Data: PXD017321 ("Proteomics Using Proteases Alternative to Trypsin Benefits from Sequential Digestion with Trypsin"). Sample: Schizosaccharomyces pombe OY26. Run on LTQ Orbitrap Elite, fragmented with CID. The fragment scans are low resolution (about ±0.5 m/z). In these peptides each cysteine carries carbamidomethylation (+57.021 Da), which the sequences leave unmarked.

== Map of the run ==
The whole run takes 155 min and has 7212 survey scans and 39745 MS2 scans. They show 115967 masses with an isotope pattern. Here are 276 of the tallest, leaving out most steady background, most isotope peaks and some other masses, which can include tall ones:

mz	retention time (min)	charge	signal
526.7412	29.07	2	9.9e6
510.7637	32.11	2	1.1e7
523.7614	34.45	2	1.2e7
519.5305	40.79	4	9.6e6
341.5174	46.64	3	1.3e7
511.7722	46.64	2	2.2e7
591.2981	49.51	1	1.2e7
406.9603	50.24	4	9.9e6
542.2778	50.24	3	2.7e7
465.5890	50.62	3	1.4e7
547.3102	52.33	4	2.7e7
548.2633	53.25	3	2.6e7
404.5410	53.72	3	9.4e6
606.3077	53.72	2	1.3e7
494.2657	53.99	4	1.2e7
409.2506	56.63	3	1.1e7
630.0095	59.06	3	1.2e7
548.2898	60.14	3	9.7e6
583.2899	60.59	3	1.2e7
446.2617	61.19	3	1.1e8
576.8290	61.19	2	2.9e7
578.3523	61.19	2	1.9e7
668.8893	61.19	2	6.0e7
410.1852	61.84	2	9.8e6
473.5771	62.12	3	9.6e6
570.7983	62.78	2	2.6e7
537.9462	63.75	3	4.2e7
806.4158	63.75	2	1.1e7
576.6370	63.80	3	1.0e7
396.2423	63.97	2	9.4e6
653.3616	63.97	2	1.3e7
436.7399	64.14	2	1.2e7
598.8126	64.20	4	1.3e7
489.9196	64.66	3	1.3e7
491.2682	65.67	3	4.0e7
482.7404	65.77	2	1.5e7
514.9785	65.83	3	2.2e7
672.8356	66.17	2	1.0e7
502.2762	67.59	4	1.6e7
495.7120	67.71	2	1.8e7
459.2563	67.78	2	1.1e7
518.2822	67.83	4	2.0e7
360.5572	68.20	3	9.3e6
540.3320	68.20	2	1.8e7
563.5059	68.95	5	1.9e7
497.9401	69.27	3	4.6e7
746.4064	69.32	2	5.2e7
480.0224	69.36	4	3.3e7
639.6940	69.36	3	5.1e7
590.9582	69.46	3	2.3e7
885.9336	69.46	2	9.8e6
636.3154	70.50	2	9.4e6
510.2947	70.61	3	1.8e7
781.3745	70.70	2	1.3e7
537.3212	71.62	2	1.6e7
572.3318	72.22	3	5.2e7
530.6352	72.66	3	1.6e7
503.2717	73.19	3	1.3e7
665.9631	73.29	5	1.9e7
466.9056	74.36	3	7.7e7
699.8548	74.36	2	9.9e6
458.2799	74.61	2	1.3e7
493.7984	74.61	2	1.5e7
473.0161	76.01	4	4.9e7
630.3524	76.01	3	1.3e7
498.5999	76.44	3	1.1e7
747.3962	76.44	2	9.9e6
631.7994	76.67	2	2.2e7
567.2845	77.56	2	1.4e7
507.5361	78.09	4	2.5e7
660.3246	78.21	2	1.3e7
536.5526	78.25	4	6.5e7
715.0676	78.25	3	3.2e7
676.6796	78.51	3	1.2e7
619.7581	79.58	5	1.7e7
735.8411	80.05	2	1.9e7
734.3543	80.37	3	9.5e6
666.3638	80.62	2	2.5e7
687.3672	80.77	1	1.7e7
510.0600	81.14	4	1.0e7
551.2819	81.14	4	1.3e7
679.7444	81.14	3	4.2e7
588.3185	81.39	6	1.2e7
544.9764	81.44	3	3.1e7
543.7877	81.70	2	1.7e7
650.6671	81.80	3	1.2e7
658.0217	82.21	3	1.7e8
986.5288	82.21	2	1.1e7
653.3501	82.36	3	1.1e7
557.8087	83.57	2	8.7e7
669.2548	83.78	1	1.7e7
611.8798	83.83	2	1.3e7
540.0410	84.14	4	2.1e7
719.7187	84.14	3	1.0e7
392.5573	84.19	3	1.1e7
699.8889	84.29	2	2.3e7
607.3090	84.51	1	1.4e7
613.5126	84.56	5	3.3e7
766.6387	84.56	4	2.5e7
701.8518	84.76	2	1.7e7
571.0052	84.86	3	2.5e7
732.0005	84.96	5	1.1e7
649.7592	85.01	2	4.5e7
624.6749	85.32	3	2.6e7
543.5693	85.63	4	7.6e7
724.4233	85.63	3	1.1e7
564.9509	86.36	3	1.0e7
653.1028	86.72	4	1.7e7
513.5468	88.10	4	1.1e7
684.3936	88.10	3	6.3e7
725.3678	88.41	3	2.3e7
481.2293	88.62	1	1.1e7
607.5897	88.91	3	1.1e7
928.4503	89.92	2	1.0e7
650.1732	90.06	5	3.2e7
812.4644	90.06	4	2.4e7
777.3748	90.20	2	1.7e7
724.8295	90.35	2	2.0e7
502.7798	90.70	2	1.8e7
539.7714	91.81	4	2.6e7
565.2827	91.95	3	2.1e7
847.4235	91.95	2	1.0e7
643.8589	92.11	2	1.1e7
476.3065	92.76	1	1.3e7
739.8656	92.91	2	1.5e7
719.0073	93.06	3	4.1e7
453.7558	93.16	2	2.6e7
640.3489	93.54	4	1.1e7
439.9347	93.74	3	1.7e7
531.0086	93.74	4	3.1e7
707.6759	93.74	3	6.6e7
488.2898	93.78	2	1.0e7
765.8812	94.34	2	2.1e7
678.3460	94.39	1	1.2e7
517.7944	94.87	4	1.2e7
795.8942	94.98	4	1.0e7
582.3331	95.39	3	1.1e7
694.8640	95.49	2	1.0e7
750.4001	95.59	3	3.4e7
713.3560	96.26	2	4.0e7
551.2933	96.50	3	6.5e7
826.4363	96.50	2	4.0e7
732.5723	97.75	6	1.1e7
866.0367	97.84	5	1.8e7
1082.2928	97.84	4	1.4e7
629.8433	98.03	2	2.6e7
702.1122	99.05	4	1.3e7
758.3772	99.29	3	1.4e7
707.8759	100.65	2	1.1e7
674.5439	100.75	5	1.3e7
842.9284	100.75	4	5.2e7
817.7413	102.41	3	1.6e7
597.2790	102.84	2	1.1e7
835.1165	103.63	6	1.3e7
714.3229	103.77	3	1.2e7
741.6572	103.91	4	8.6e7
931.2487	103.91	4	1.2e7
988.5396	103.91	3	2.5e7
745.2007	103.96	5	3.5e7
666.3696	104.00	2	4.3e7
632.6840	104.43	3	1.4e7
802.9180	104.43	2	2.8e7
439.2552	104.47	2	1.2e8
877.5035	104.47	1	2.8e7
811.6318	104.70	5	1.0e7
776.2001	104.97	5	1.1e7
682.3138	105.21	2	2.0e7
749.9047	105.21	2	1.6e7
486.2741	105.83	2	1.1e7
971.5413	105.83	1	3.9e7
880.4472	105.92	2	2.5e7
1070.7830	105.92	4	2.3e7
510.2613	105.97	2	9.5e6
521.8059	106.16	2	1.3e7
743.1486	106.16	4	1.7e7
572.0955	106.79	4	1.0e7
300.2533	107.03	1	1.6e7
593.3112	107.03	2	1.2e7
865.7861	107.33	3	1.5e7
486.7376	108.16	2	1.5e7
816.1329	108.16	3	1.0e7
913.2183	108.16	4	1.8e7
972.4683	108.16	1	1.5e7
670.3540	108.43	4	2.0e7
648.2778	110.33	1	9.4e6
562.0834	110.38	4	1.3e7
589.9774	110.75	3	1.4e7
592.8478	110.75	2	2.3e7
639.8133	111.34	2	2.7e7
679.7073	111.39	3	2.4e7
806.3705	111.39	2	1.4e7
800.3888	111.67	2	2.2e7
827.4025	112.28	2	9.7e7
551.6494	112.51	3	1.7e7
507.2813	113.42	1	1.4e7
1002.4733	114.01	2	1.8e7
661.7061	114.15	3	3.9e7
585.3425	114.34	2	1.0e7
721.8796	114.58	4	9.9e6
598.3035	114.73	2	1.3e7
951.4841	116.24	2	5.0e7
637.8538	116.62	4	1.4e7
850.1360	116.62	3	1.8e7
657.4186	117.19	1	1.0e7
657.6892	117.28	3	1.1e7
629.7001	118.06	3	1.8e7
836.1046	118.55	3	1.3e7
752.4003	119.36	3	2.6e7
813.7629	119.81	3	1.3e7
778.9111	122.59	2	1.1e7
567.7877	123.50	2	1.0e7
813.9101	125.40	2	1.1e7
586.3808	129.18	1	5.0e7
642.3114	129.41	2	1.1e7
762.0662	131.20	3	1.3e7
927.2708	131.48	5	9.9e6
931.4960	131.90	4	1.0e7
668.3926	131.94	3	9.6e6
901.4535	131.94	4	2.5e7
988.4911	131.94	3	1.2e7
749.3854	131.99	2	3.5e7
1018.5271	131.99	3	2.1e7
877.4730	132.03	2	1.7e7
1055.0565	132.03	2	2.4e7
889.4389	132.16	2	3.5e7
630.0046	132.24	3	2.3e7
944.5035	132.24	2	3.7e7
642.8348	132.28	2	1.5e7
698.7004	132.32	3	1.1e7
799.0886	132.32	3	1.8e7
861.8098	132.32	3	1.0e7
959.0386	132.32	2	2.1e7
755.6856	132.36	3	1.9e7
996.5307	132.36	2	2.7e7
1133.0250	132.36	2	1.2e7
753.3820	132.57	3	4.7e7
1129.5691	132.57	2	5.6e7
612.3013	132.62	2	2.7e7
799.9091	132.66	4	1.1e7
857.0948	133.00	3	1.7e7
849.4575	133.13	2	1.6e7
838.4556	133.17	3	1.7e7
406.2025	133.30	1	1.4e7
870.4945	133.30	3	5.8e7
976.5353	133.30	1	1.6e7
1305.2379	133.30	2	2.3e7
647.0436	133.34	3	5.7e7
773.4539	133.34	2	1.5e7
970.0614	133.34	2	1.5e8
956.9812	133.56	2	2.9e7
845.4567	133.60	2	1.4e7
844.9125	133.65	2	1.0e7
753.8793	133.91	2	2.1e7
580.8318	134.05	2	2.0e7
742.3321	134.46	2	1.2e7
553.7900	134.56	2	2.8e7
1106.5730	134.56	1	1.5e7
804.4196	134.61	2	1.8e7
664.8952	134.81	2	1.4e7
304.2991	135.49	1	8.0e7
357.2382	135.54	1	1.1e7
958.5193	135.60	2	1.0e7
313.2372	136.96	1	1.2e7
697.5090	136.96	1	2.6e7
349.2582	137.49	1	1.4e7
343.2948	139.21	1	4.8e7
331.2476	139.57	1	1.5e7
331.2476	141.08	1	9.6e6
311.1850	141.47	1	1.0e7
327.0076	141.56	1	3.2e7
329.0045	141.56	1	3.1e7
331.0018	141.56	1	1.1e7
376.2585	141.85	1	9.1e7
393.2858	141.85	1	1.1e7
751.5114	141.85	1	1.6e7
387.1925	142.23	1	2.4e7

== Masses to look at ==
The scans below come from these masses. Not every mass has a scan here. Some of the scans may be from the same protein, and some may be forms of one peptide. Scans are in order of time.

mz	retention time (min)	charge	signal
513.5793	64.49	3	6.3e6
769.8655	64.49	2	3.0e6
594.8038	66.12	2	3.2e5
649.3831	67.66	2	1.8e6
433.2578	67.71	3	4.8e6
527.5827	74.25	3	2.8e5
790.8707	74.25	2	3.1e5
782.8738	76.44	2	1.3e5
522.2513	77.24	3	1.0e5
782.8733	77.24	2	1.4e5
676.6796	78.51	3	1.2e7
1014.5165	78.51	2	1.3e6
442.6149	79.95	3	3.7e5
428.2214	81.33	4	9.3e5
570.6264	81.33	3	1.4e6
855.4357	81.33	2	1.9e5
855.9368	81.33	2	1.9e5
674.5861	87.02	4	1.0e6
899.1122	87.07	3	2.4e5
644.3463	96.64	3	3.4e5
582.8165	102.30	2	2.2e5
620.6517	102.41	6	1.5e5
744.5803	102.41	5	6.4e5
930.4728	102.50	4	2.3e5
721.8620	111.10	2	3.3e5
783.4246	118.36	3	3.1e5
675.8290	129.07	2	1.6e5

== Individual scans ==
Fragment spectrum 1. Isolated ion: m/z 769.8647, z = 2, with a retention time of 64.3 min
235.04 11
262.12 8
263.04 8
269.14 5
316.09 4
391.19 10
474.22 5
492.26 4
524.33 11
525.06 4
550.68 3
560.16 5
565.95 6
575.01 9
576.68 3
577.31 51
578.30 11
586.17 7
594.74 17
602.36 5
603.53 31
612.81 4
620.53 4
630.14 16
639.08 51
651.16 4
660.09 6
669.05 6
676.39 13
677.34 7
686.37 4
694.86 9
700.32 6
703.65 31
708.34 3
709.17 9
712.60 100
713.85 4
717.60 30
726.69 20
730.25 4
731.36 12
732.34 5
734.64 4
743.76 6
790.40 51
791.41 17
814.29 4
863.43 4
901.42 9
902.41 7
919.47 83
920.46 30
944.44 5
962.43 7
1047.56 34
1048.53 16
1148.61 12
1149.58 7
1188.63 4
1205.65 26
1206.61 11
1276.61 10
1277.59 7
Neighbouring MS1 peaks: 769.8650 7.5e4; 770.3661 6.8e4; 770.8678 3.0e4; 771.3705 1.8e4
Shortlist:
1) DFAGTKENVWERS (99%)
Protein: Probable ketol-acid reductoisomerase, mitochondrial (ilv5, P78827)
Labelled peaks:
235.04	a2
262.12	y2
316.09	b3-H2O
391.19	y3 or b4
474.22	b5-H2O
492.26	b5
524.33	y8^2+
575.01	y9^2+ or b10^2+
577.31	y4
578.30	y4 isotope
602.36	b6-H2O
603.53	y10^2+
639.08	y11^2+
676.39	y5
677.34	y5 isotope
712.60	y12^2+
717.60	b12^2+
731.36	b7-H2O
790.40	y6
791.41	y6 isotope
863.43	b8
901.42	y7-H2O
919.47	y7
920.46	y7 isotope
944.44	b9-H2O
962.43	b9
1047.56	y8
1048.53	y8 isotope
1148.61	y9 or b10
1188.63	y10-NH3
1205.65	y10
1206.61	y10 isotope
1276.61	y11
1277.59	b11

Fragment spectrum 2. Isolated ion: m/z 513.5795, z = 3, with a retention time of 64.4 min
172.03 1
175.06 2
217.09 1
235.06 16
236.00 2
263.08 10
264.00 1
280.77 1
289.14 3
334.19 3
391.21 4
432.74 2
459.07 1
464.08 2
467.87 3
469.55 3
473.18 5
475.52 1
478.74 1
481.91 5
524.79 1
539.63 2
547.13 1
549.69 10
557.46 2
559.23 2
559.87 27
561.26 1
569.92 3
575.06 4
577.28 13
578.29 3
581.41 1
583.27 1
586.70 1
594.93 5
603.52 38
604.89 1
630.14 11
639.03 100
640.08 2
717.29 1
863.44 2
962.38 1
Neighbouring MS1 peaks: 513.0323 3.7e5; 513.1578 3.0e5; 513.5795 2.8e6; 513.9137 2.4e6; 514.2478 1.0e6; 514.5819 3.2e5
The same neutral mass as scan 1, in a different charge state and at about the same time. Shared peaks include that scan's b8, y4, y10^2+ and y11^2+.
Shortlist:
1) DFAGTKENVWERS (99%)
Protein: Probable ketol-acid reductoisomerase, mitochondrial (ilv5, P78827)
Labelled peaks:
235.06	a2
263.08	b2
289.14	y4^2+
334.19	b3
481.91	b9^2+
577.28	y4
578.29	y4 isotope
603.52	y10^2+
639.03	y11^2+
863.44	b8

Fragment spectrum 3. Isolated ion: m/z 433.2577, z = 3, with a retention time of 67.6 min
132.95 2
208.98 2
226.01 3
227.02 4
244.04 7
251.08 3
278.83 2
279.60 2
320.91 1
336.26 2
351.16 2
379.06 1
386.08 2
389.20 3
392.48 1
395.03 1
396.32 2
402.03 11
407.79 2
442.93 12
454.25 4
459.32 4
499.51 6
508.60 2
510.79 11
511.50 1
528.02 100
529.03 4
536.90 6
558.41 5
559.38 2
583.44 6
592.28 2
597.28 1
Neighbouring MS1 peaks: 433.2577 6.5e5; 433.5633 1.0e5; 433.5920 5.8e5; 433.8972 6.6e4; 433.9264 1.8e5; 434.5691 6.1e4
Shortlist:
1) DQGLNVIVGVRK (99%)
Protein: Probable ketol-acid reductoisomerase, mitochondrial (ilv5, P78827)
Labelled peaks:
226.01	b2-H2O
227.02	b2-NH3
244.04	b2
336.26	y6^2+
402.03	y3
442.93	y8^2+
459.32	y4
499.51	y9^2+
528.02	y10^2+
558.41	y5
559.38	y5 isotope

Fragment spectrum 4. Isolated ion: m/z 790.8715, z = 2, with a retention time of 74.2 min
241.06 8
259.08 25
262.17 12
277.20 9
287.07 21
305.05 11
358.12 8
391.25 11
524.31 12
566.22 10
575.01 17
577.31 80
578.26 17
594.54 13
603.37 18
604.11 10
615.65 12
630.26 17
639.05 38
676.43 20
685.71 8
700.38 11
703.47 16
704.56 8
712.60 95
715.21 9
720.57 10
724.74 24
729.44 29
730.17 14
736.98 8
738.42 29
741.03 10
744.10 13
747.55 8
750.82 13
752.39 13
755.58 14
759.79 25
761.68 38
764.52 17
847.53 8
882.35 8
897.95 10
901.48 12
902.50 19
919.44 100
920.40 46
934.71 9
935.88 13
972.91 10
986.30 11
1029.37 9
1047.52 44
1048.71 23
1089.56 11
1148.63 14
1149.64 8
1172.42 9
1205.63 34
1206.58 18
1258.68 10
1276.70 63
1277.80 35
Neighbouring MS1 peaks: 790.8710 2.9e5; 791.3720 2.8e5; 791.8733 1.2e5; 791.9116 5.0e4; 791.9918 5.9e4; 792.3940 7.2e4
Relative to scan 2, the neutral mass is about 42.01 Da heavier. Recurring here: scan 2's y4, y10^2+ and y11^2+. Shifted by that mass: scan 2's b2 to 305.05.
Shortlist:
1) (+42.01)-DFAGTKENVWERS (85%)
2) something unlisted (15%)
Protein: Probable ketol-acid reductoisomerase, mitochondrial (ilv5, P78827)
Labelled peaks:
262.17	y2
277.20	a2
287.07	b2-H2O
305.05	b2
358.12	b3-H2O
391.25	y3
524.31	y8^2+
575.01	y9^2+
577.31	y4
578.26	y4 isotope
603.37	y10^2+
639.05	y11^2+
676.43	y5
712.60	y12^2+
738.42	b12^2+
901.48	y7-H2O
919.44	y7
920.40	y7 isotope
1047.52	y8
1048.71	y8 isotope
1148.63	y9
1149.64	y9 isotope
1205.63	y10
1206.58	y10 isotope
1258.68	y11-H2O
1276.70	y11
1277.80	y11 isotope

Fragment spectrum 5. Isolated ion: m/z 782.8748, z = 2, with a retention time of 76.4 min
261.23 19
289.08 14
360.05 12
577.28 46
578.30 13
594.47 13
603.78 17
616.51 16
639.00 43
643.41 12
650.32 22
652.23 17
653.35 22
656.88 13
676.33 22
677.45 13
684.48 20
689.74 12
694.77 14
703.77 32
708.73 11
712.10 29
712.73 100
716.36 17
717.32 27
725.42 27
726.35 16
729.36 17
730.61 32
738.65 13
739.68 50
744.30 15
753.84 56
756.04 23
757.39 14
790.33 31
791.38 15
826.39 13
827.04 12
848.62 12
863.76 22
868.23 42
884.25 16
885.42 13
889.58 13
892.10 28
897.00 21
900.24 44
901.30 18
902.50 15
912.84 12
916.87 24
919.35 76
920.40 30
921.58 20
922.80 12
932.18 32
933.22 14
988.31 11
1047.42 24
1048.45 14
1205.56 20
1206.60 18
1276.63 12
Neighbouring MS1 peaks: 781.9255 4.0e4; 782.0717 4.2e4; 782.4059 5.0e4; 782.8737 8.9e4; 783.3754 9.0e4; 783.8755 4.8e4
Compared with scan 2, the neutral mass is about 26.02 Da heavier. The peaks in common include that scan's y4 and y11^2+. Moved by the same mass: scan 2's b2 to 289.08, b3 to 360.05.
Shortlist:
1) (+26.02)-DFAGTKENVWERS (80%)
2) something unlisted (20%)
Protein: Probable ketol-acid reductoisomerase, mitochondrial (ilv5, P78827), if the peptide is right
Labelled peaks:
289.08	b2
360.05	b3
577.28	y4
578.30	y4 isotope
639.00	y11^2+
676.33	y5
712.73	y12^2+
730.61	b12^2+
757.39	b7-H2O
790.33	y6
791.38	y6 isotope
919.35	y7
920.40	y7 isotope
988.31	b9
1047.42	y8
1048.45	y8 isotope
1205.56	y10
1206.60	y10 isotope
1276.63	y11

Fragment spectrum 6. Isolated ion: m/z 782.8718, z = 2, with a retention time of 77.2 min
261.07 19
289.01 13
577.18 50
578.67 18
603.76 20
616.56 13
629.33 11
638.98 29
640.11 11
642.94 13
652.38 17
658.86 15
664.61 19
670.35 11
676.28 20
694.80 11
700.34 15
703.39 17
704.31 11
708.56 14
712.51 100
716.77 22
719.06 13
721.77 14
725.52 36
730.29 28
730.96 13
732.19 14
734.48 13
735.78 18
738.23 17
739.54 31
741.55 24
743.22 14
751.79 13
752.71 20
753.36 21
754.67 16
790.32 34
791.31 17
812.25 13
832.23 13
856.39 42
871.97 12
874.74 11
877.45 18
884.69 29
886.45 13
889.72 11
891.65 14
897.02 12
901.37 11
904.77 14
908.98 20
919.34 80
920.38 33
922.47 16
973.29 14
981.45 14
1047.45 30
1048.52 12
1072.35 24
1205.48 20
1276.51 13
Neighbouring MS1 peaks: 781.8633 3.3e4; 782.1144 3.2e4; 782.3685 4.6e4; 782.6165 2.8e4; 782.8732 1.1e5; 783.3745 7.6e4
Against scan 2, this peptide measures about 26.01 Da heavier. Shared peaks include scan 2's y4 and y11^2+. Moved by the same mass: that scan's b2 to 289.01.
Shortlist:
1) (+26.02)-DFAGTKENVWERS (85%)
2) something unlisted (15%)
Protein: Probable ketol-acid reductoisomerase, mitochondrial (ilv5, P78827)
Labelled peaks:
261.07	a2
289.01	b2
577.18	y4
638.98	y11^2+
676.28	y5
712.51	y12^2+
790.32	y6
791.31	y6 isotope
901.37	y7-H2O
919.34	y7
920.38	y7 isotope
1047.45	y8
1048.52	y8 isotope
1205.48	y10
1276.51	y11

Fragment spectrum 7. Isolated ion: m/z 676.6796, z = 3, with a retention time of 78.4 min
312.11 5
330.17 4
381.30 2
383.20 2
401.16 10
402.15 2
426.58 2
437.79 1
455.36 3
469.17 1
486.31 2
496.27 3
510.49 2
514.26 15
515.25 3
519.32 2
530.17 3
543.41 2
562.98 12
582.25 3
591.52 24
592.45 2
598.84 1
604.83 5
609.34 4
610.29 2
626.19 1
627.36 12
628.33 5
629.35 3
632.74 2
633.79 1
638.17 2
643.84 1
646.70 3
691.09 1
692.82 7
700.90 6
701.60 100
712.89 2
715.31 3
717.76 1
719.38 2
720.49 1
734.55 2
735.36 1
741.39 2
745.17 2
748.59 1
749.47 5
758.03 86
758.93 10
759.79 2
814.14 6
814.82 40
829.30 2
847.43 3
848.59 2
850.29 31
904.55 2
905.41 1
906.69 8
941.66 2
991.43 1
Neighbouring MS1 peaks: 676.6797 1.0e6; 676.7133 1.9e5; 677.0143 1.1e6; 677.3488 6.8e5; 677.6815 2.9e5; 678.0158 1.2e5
Shortlist:
1) DTLAIIGYGSQGHGQGLNAR (99%)
Protein: Probable ketol-acid reductoisomerase, mitochondrial (ilv5, P78827)
Labelled peaks:
312.11	b3-H2O
330.17	b3
401.16	b4
402.15	b4 isotope
486.31	a5
514.26	b5
515.25	b5 isotope
519.32	y10^2+
562.98	y11^2+
591.52	y12^2+
609.34	b6-H2O
610.29	b6-H2O isotope
627.36	b6
628.33	b6 isotope
701.60	y14^2+
715.31	y7
758.03	y15^2+
814.82	y16^2+
847.43	b8
848.59	b8 isotope
850.29	y17^2+
906.69	y18^2+

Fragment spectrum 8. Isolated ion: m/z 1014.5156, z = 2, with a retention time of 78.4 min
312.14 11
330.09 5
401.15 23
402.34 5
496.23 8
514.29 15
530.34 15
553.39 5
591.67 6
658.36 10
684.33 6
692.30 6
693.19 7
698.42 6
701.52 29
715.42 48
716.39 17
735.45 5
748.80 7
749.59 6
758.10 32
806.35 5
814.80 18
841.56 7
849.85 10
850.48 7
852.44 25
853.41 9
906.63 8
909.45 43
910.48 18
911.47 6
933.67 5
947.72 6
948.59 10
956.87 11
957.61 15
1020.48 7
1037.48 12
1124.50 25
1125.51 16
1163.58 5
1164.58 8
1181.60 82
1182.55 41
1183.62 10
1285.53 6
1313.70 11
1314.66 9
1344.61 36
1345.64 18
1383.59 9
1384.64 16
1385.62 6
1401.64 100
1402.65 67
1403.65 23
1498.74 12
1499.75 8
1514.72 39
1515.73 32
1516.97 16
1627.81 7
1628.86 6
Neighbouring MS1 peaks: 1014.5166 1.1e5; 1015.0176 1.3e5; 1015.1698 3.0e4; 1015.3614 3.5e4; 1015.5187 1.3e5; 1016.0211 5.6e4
Same neutral mass as scan 7, at another charge and at about the same time. Recurring here: scan 7's b3, b4, b5, y7, y14^2+, y15^2+, y17^2+ and y18^2+.
Shortlist:
1) DTLAIIGYGSQGHGQGLNAR (99%)
Protein: Probable ketol-acid reductoisomerase, mitochondrial (ilv5, P78827)
Labelled peaks:
312.14	b3-H2O
330.09	b3
401.15	b4
402.34	b4 isotope
496.23	b5-H2O
514.29	b5
530.34	y5
658.36	y6
684.33	b7
692.30	y14-H2O^2+
698.42	y7-NH3
701.52	y14^2+
715.42	y7
716.39	y7 isotope
758.10	y15^2+
849.85	y17^2+
852.44	y8
853.41	y8 isotope
906.63	y18^2+
909.45	y9
910.48	y9 isotope
956.87	y19^2+
1020.48	y10-NH3
1037.48	y10
1124.50	y11
1125.51	y11 isotope
1163.58	y12-H2O
1164.58	y12-NH3
1181.60	y12
1182.55	y12 isotope
1313.70	b13
1314.66	b13 isotope
1344.61	y13
1345.64	y13 isotope
1383.59	y14-H2O
1384.64	y14-NH3
1385.62	y14-NH3 isotope
1401.64	y14
1402.65	y14 isotope
1498.74	b15
1499.75	b15 isotope
1514.72	y15
1515.73	y15 isotope
1627.81	y16
1628.86	y16 isotope

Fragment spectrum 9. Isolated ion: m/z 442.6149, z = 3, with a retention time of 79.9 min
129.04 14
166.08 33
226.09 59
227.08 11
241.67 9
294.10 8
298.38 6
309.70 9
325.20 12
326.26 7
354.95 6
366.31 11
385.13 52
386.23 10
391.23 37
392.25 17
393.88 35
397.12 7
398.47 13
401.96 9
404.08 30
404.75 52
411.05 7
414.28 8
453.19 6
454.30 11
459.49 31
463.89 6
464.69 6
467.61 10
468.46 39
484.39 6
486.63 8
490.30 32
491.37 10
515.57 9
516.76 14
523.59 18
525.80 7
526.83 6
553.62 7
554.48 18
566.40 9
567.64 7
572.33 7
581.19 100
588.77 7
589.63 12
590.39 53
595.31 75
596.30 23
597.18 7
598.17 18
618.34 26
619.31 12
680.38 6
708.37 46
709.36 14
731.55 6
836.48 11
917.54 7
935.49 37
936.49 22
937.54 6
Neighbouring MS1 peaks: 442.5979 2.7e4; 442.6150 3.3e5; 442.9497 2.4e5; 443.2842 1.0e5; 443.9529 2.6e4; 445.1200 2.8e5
Shortlist:
1) DRIPLIKVPKF (99%)
Protein: General negative regulator of transcription subunit 1 (not1, P87112)
Labelled peaks:
166.08	y1
241.67	b4^2+
294.10	y2
298.38	b5^2+
309.70	y5^2+
354.95	b6^2+
366.31	y6^2+
385.13	b3
386.23	b3 isotope
391.23	y3
459.49	b8-H2O^2+
468.46	b8^2+
490.30	y4
491.37	y4 isotope
516.76	b9^2+
581.19	b10^2+
595.31	b5
596.30	b5 isotope
618.34	y5
619.31	y5 isotope
708.37	b6
709.36	b6 isotope
731.55	y6
836.48	b7
917.54	b8-H2O
935.49	b8
936.49	b8 isotope

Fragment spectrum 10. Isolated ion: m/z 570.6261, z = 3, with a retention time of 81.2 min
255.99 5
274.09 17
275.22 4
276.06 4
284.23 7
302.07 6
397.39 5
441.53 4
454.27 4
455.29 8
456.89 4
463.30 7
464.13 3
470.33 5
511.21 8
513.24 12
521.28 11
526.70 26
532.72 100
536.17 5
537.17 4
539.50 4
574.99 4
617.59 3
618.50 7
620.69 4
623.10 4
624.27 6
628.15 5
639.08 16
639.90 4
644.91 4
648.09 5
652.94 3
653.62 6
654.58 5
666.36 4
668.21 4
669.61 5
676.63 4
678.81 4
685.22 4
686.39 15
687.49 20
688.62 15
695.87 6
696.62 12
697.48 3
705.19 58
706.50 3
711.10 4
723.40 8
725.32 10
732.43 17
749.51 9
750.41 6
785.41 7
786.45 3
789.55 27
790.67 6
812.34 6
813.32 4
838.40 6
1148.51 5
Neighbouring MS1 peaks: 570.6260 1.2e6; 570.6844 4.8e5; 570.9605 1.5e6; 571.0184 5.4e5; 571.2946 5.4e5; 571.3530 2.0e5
Shortlist:
1) DWPREKLVDYFKN (99%)
Protein: Probable ketol-acid reductoisomerase, mitochondrial (ilv5, P78827)
Labelled peaks:
274.09	a2
302.07	b2
463.30	b7^2+
513.24	b8^2+
532.72	y12^3+
666.36	b5-H2O
686.39	y5
705.19	y11^2+
725.32	b11^2+
785.41	y6
786.45	y6 isotope
789.55	b12^2+
812.34	b6

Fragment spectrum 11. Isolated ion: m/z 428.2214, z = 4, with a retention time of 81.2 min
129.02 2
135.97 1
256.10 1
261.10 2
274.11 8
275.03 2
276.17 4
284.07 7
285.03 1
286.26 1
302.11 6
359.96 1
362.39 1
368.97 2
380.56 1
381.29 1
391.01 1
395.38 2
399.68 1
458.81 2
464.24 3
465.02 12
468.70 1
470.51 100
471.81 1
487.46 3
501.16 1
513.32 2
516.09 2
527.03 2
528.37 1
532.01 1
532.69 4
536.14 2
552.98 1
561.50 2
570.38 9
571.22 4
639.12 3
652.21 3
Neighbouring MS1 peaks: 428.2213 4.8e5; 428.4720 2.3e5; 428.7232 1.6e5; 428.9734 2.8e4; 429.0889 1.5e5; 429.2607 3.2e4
Shortlist:
1) DWPREKLVDYFKN (99%)
Protein: Probable ketol-acid reductoisomerase, mitochondrial (ilv5, P78827)
Labelled peaks:
261.10	y2
274.11	a2
284.07	b2-H2O
302.11	b2
470.51	y11^3+
570.38	b9^2+

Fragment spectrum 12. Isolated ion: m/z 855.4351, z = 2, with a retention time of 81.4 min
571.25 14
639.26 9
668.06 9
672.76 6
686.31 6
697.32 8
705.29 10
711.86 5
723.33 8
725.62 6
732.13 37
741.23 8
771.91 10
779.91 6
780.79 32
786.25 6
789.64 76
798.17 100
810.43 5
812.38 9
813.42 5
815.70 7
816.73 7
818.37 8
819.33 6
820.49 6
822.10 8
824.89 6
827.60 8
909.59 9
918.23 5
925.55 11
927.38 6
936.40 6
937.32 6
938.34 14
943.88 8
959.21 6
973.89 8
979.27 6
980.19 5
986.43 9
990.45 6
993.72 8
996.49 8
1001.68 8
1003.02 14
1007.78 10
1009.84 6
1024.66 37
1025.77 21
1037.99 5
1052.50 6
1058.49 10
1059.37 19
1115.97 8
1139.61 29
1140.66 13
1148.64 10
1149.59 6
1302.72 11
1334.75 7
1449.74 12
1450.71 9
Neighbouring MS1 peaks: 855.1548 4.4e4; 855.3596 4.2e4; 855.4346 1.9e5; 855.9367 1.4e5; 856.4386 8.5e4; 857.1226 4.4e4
Same neutral mass as scan 10, in a different charge state and at about the same time. Shared peaks include that scan's b6, b12^2+ and y5.
Shortlist:
1) DWPREKLVDYFKN (99%)
Protein: Probable ketol-acid reductoisomerase, mitochondrial (ilv5, P78827)
Labelled peaks:
571.25	y4
686.31	y5
789.64	b12^2+
798.17	y12^2+
812.38	b6
813.42	b6 isotope
925.55	b7
1024.66	b8
1025.77	b8 isotope
1139.61	b9
1140.66	b9 isotope
1302.72	b10
1449.74	b11
1450.71	b11 isotope

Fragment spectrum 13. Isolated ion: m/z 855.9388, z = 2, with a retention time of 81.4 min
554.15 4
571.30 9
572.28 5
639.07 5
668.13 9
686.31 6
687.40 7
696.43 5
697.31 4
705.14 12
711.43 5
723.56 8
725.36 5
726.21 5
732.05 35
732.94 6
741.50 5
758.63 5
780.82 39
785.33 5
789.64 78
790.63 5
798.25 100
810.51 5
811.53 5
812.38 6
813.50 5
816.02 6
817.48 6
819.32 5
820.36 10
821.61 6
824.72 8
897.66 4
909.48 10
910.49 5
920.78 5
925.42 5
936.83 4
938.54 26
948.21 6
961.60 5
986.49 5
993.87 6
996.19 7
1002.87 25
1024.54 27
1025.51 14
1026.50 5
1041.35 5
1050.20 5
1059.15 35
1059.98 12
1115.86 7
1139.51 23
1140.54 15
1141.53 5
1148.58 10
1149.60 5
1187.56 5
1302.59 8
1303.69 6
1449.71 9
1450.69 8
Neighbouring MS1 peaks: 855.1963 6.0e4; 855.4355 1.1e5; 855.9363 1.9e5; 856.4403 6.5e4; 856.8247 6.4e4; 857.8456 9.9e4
Shortlist:
1) DWPREKLVDYFKN at M+1 (99%)
Protein: Probable ketol-acid reductoisomerase, mitochondrial (ilv5, P78827)
Labelled peaks:
554.15	y4-NH3
571.30	y4
686.31	y5
705.14	y11^2+
785.33	y6
789.64	b12^2+
798.25	y12^2+
812.38	b6
925.42	b7
1024.54	b8
1025.51	b8 isotope
1139.51	b9
1140.54	b9 isotope
1302.59	b10
1303.69	b10 isotope
1449.71	b11
1450.69	b11 isotope

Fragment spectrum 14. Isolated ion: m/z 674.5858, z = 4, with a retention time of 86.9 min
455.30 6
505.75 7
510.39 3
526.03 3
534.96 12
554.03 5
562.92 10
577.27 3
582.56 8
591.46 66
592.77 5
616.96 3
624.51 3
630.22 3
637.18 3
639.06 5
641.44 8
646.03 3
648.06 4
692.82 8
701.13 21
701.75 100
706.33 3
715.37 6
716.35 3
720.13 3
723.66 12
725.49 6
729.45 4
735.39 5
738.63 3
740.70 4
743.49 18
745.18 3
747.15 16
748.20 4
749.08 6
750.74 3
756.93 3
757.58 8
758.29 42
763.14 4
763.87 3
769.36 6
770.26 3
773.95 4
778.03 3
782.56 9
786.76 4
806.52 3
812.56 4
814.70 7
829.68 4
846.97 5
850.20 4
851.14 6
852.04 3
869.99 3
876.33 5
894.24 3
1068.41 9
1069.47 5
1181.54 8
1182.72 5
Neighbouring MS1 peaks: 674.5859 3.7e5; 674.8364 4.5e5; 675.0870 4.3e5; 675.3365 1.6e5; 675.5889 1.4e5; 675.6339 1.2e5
Compared with scan 7, the neutral mass is about 667.30 Da heavier. The peaks in common include scan 7's y7, y11^2+ and y14^2+. Shifted by that mass: that scan's b4 to 1068.41 (b9 here).
Shortlist:
1) DYFKNDTLAIIGYGSQGHGQGLNAR (99%)
Protein: Probable ketol-acid reductoisomerase, mitochondrial (ilv5, P78827)
Labelled peaks:
534.96	b9^2+
562.92	y11^2+
591.46	y12^2+ or b10^2+
692.82	y14-NH3^2+ or y14-H2O^2+
701.75	y14^2+
715.37	y7
716.35	y7 isotope
758.29	y15^2+ or b13^2+
1068.41	b9
1069.47	b9 isotope

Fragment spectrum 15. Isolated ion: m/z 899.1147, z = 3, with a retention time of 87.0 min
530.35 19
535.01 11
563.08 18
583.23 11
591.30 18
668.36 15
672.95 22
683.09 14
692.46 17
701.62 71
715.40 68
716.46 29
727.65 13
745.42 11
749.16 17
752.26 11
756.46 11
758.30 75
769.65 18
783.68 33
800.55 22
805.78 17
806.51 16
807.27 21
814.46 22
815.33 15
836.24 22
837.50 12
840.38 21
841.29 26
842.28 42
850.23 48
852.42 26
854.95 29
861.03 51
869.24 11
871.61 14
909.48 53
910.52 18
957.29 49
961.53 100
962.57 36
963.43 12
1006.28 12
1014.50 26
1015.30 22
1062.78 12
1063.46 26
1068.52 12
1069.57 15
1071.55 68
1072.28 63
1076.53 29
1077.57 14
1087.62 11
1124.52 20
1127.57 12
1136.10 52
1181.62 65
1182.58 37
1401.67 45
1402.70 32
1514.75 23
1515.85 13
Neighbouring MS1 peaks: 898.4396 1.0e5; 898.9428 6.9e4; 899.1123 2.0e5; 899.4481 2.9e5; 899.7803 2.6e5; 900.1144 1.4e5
The same neutral mass as scan 14, in a different charge state and at about the same time. Shared peaks include that scan's b9, b9^2+, y7 and y14^2+.
Shortlist:
1) DYFKNDTLAIIGYGSQGHGQGLNAR (99%)
Protein: Probable ketol-acid reductoisomerase, mitochondrial (ilv5, P78827)
Labelled peaks:
530.35	y5
535.01	b9^2+
591.30	y12^2+ or b10^2+
668.36	b5
672.95	y13^2+
692.46	y14-H2O^2+
701.62	y14^2+
715.40	y7
716.46	y7 isotope
758.30	y15^2+ or b13^2+
814.46	y16^2+
850.23	y17^2+
852.42	y8
861.03	y24^3+
909.48	y9
910.52	y9 isotope
957.29	y19^2+
1014.50	y20^2+
1068.52	b9
1071.55	y21^2+
1124.52	y11
1181.62	y12 or b10
1401.67	y14
1402.70	y14 isotope
1514.75	y15 or b13

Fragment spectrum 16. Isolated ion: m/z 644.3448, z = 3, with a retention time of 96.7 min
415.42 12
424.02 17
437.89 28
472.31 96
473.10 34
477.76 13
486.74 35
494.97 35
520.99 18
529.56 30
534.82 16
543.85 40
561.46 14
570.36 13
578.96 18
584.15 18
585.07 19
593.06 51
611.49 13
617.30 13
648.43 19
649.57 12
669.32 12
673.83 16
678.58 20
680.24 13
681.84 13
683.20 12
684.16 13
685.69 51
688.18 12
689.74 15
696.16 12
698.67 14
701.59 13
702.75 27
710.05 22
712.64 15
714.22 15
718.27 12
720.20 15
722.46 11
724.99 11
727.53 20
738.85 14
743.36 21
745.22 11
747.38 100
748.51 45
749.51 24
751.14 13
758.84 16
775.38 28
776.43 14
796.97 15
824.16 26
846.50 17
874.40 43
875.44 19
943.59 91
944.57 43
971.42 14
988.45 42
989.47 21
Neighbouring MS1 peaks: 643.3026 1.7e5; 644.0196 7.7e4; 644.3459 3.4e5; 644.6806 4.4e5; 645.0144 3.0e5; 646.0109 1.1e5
Shortlist:
1) DIREFNVNPVVSVDSLK (90%)
Protein: General negative regulator of transcription subunit 1 (not1, P87112)
Labelled peaks:
424.02	y8^2+
437.89	b7^2+
472.31	y9^2+
494.97	b8^2+
529.56	y10^2+
578.96	y11^2+
593.06	b10^2+
648.43	y6
685.69	b12^2+
747.38	y7
748.51	y7 isotope
775.38	b6
776.43	b6 isotope
846.50	y8
874.40	b7
875.44	b7 isotope
943.59	y9
944.57	y9 isotope
988.45	b8
989.47	b8 isotope

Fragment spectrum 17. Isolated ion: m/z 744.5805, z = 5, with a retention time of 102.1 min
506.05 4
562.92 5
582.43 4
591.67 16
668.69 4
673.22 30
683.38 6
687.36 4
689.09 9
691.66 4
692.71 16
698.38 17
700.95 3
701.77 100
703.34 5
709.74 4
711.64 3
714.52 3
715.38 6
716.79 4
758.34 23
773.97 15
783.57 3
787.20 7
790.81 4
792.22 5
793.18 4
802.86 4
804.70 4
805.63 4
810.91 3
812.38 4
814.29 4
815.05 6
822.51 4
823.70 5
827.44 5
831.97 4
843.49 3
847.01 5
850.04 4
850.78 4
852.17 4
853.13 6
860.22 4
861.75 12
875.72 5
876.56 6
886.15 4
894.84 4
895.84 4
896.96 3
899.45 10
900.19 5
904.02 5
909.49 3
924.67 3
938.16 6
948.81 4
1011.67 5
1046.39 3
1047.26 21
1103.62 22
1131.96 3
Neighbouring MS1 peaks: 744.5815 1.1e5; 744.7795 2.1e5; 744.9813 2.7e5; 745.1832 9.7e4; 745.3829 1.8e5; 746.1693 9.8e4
Relative to scan 15, this peptide measures about 1023.54 Da heavier. The peaks in common include that scan's y7, y9, y13^2+ and y14^2+.
Shortlist:
1) DWPREKLVDYFKNDTLAIIGYGSQGHGQGLNAR (90%)
Protein: Probable ketol-acid reductoisomerase, mitochondrial (ilv5, P78827)
Labelled peaks:
591.67	y12^2+
673.22	y13^2+
698.38	y7-NH3 or b17^3+
701.77	y14^2+
715.38	y7
758.34	y15^2+
812.38	b6
899.45	y25^3+
909.49	y9

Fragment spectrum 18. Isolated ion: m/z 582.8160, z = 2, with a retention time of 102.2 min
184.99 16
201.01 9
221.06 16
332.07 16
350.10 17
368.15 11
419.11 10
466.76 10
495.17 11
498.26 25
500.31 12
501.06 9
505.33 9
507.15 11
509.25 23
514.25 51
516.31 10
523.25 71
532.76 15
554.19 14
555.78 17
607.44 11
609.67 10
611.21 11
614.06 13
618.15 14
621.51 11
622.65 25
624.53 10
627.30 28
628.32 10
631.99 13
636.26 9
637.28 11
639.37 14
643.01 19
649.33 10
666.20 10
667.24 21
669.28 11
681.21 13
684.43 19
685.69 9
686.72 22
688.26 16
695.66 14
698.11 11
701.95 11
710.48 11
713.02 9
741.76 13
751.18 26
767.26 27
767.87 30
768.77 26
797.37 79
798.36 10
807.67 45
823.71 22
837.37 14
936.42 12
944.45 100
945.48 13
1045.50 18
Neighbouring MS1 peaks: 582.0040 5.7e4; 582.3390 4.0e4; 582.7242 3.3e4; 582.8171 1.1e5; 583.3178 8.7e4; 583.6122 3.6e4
Shortlist:
1) DLLREGLFTT (99%)
Protein: General negative regulator of transcription subunit 1 (not1, P87112)
Labelled peaks:
201.01	a2
221.06	y2
350.10	y3-H2O
368.15	y3
498.26	b4
514.25	b9-H2O^2+
523.25	b9^2+
627.30	b5
628.32	b5 isotope
667.24	y6
684.43	b6
797.37	b7
798.36	b7 isotope
936.42	y8
944.45	b8
945.48	b8 isotope
1045.50	b9

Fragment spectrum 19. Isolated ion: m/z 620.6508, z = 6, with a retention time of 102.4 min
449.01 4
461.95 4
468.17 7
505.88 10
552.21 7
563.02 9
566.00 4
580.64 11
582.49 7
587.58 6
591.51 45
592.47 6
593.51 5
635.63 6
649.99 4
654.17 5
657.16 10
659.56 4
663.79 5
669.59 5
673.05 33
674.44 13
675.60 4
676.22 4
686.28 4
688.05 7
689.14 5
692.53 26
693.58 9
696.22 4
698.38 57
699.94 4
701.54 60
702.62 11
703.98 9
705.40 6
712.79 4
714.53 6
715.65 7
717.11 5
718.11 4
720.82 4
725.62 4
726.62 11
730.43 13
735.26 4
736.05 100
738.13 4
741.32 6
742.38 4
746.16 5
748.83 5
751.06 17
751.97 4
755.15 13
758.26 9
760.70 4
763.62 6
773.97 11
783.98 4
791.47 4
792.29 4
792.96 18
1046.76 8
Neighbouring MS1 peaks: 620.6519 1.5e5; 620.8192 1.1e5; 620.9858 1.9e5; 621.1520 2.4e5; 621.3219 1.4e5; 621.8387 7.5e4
Same neutral mass as scan 17, in a different charge state and at about the same time. Recurring here: scan 17's y12^2+, y13^2+ and y14^2+.
Shortlist:
1) DWPREKLVDYFKNDTLAIIGYGSQGHGQGLNAR (90%)
Protein: Probable ketol-acid reductoisomerase, mitochondrial (ilv5, P78827)
Labelled peaks:
563.02	y11^2+
591.51	y12^2+
673.05	y13^2+
674.44	b16^3+
698.38	b17^3+ or y7-NH3
701.54	y14^2+
736.05	b18^3+
1046.76	b17^2+

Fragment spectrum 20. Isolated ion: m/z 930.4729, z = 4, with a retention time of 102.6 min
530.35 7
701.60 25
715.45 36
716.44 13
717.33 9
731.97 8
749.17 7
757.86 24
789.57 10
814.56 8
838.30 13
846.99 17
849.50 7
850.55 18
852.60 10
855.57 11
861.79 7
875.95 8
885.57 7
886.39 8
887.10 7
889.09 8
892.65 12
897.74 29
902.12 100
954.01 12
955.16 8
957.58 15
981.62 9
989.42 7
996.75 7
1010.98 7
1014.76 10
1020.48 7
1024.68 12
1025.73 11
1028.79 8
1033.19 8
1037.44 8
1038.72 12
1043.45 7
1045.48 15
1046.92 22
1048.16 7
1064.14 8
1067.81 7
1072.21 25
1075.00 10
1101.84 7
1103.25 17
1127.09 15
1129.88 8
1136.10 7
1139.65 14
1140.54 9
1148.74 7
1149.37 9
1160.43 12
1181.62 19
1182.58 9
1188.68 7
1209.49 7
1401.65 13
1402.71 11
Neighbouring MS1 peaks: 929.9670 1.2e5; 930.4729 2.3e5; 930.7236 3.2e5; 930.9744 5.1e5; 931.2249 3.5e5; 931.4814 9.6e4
Relative to scan 15, the neutral mass is about 1023.54 Da heavier. Recurring here: scan 15's y5, y7, y8, y14, y14^2+, y16^2+ and y20^2+. Shifted by that mass, divided by the ion's charge: that scan's b9^2+ to 1046.92 (b17^2+ here).
Shortlist:
1) DWPREKLVDYFKNDTLAIIGYGSQGHGQGLNAR (99%)
Protein: Probable ketol-acid reductoisomerase, mitochondrial (ilv5, P78827)
Labelled peaks:
530.35	y5
701.60	y14^2+
715.45	y7
716.44	y7 isotope
789.57	b12^2+
814.56	y16^2+
852.60	y8
1010.98	b16^2+
1014.76	y20^2+
1020.48	y10-NH3
1024.68	b8
1046.92	b17^2+
1103.25	b18^2+
1139.65	b9
1140.54	b9 isotope
1181.62	y12
1182.58	y12 isotope
1401.65	y14
1402.71	y14 isotope

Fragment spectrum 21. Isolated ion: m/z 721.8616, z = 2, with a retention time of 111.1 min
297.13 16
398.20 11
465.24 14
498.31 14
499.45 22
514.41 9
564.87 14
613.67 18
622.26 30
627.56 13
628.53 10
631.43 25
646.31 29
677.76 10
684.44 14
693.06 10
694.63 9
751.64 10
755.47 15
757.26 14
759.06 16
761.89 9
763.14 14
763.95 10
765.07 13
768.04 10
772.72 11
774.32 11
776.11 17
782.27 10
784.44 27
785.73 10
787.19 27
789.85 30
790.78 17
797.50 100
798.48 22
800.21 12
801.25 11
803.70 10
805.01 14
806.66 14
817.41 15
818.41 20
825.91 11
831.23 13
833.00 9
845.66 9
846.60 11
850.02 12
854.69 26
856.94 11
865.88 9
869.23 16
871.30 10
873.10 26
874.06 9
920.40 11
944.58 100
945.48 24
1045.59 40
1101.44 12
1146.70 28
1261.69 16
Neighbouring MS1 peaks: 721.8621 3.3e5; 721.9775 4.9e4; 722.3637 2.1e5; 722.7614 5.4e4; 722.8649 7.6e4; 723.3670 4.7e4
Compared with scan 18, this peptide measures about 278.09 Da heavier. The peaks in common include scan 18's b4, b6, b7, b8 and b9. Moved by the same mass: that scan's y3 to 646.31 (y5 here), y6 to 945.48 (y8 here).
Shortlist:
1) DLLREGLFTTDY (99%)
Protein: General negative regulator of transcription subunit 1 (not1, P87112)
Labelled peaks:
297.13	y2
398.20	y3
498.31	b4
646.31	y5
684.44	b6
797.50	b7
798.48	b7 isotope
944.58	b8
945.48	y8
1045.59	b9
1101.44	y9
1146.70	b10
1261.69	b11

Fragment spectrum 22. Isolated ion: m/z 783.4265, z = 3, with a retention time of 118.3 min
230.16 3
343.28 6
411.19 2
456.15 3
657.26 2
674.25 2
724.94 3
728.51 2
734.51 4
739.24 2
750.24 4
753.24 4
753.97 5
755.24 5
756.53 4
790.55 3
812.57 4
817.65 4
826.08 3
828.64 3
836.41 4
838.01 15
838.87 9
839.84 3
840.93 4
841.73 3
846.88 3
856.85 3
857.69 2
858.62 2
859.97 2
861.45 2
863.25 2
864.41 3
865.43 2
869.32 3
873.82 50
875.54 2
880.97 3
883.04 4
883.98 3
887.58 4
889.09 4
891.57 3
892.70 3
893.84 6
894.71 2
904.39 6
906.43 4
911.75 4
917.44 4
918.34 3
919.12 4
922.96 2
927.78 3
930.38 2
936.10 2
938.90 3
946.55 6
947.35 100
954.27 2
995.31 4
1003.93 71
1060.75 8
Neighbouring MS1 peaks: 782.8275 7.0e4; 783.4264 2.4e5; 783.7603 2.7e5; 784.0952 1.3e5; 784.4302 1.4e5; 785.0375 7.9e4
Shortlist:
1) DNILFAINNLSQLNFNEKLK (90%)
Protein: General negative regulator of transcription subunit 1 (not1, P87112)
Labelled peaks:
230.16	b2
343.28	b3
456.15	b4
674.25	b6
838.01	y14^2+
873.82	y15^2+
947.35	y16^2+
1003.93	y17^2+

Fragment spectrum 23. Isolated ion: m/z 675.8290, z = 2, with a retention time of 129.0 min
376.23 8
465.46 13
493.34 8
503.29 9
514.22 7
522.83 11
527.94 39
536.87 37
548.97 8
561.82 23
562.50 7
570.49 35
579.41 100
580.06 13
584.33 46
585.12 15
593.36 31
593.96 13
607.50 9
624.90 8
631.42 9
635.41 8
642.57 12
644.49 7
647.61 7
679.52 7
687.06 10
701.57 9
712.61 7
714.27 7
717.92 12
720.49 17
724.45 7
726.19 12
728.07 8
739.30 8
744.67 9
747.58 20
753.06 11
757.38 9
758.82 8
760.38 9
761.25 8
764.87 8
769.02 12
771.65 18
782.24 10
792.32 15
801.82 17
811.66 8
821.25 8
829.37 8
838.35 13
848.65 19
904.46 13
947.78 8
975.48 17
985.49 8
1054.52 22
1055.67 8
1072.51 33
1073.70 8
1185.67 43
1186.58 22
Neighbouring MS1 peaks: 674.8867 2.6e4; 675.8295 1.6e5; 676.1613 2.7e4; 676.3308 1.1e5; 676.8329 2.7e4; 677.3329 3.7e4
Shortlist:
1) DLFACLQHSLF (99%)
Protein: General negative regulator of transcription subunit 1 (not1, P87112)
Labelled peaks:
376.23	b3
493.34	b8^2+
503.29	y4
536.87	b9^2+
561.82	y9^2+
593.36	b10^2+
631.42	y5
720.49	b6
904.46	y7
975.48	y8
985.49	b8
1054.52	b9-H2O
1055.67	b9-H2O isotope
1072.51	b9
1073.70	b9 isotope
1185.67	b10
1186.58	b10 isotope

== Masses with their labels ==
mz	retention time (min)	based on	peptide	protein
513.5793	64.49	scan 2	DFAGTKENVWERS	ilv5
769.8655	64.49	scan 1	DFAGTKENVWERS	ilv5
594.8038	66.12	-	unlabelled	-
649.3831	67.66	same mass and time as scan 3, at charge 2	DQGLNVIVGVRK	ilv5
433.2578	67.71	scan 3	DQGLNVIVGVRK	ilv5
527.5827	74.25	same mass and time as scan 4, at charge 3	(+42.01)-DFAGTKENVWERS	ilv5
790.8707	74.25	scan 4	(+42.01)-DFAGTKENVWERS	ilv5
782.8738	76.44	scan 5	(+26.02)-DFAGTKENVWERS (uncertain)	ilv5, if the peptide is right
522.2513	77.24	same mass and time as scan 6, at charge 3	(+26.02)-DFAGTKENVWERS	ilv5
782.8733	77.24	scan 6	(+26.02)-DFAGTKENVWERS	ilv5
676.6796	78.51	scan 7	DTLAIIGYGSQGHGQGLNAR	ilv5
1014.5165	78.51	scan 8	DTLAIIGYGSQGHGQGLNAR	ilv5
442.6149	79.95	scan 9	DRIPLIKVPKF	not1
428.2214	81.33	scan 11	DWPREKLVDYFKN	ilv5
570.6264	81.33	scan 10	DWPREKLVDYFKN	ilv5
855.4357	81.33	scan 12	DWPREKLVDYFKN	ilv5
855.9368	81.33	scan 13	DWPREKLVDYFKN at M+1	ilv5
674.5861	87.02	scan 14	DYFKNDTLAIIGYGSQGHGQGLNAR	ilv5
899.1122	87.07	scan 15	DYFKNDTLAIIGYGSQGHGQGLNAR	ilv5
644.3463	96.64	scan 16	DIREFNVNPVVSVDSLK	not1
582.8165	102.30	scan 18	DLLREGLFTT	not1
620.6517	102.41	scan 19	DWPREKLVDYFKNDTLAIIGYGSQGHGQGLNAR	ilv5
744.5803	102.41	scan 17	DWPREKLVDYFKNDTLAIIGYGSQGHGQGLNAR	ilv5
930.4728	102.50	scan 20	DWPREKLVDYFKNDTLAIIGYGSQGHGQGLNAR	ilv5
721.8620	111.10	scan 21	DLLREGLFTTDY	not1
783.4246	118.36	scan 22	DNILFAINNLSQLNFNEKLK	not1
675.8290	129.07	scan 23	DLFACLQHSLF	not1

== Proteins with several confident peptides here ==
- Scans 1, 2, 3, 4, 6, 7, 8, 10, 11, 12, 13, 14, 15, 17, 19 and 20: 6 peptides of Probable ketol-acid reductoisomerase, mitochondrial (ilv5, P78827). These scans cover residues 59-116 of its 404 residues. Scan 5 may belong here too.
- Scans 9, 16, 18, 21, 22 and 23: 6 peptides of General negative regulator of transcription subunit 1 (not1, P87112). These scans cover residues 206-228, 380-396, 704-714 and 869-888 of its 2100 residues.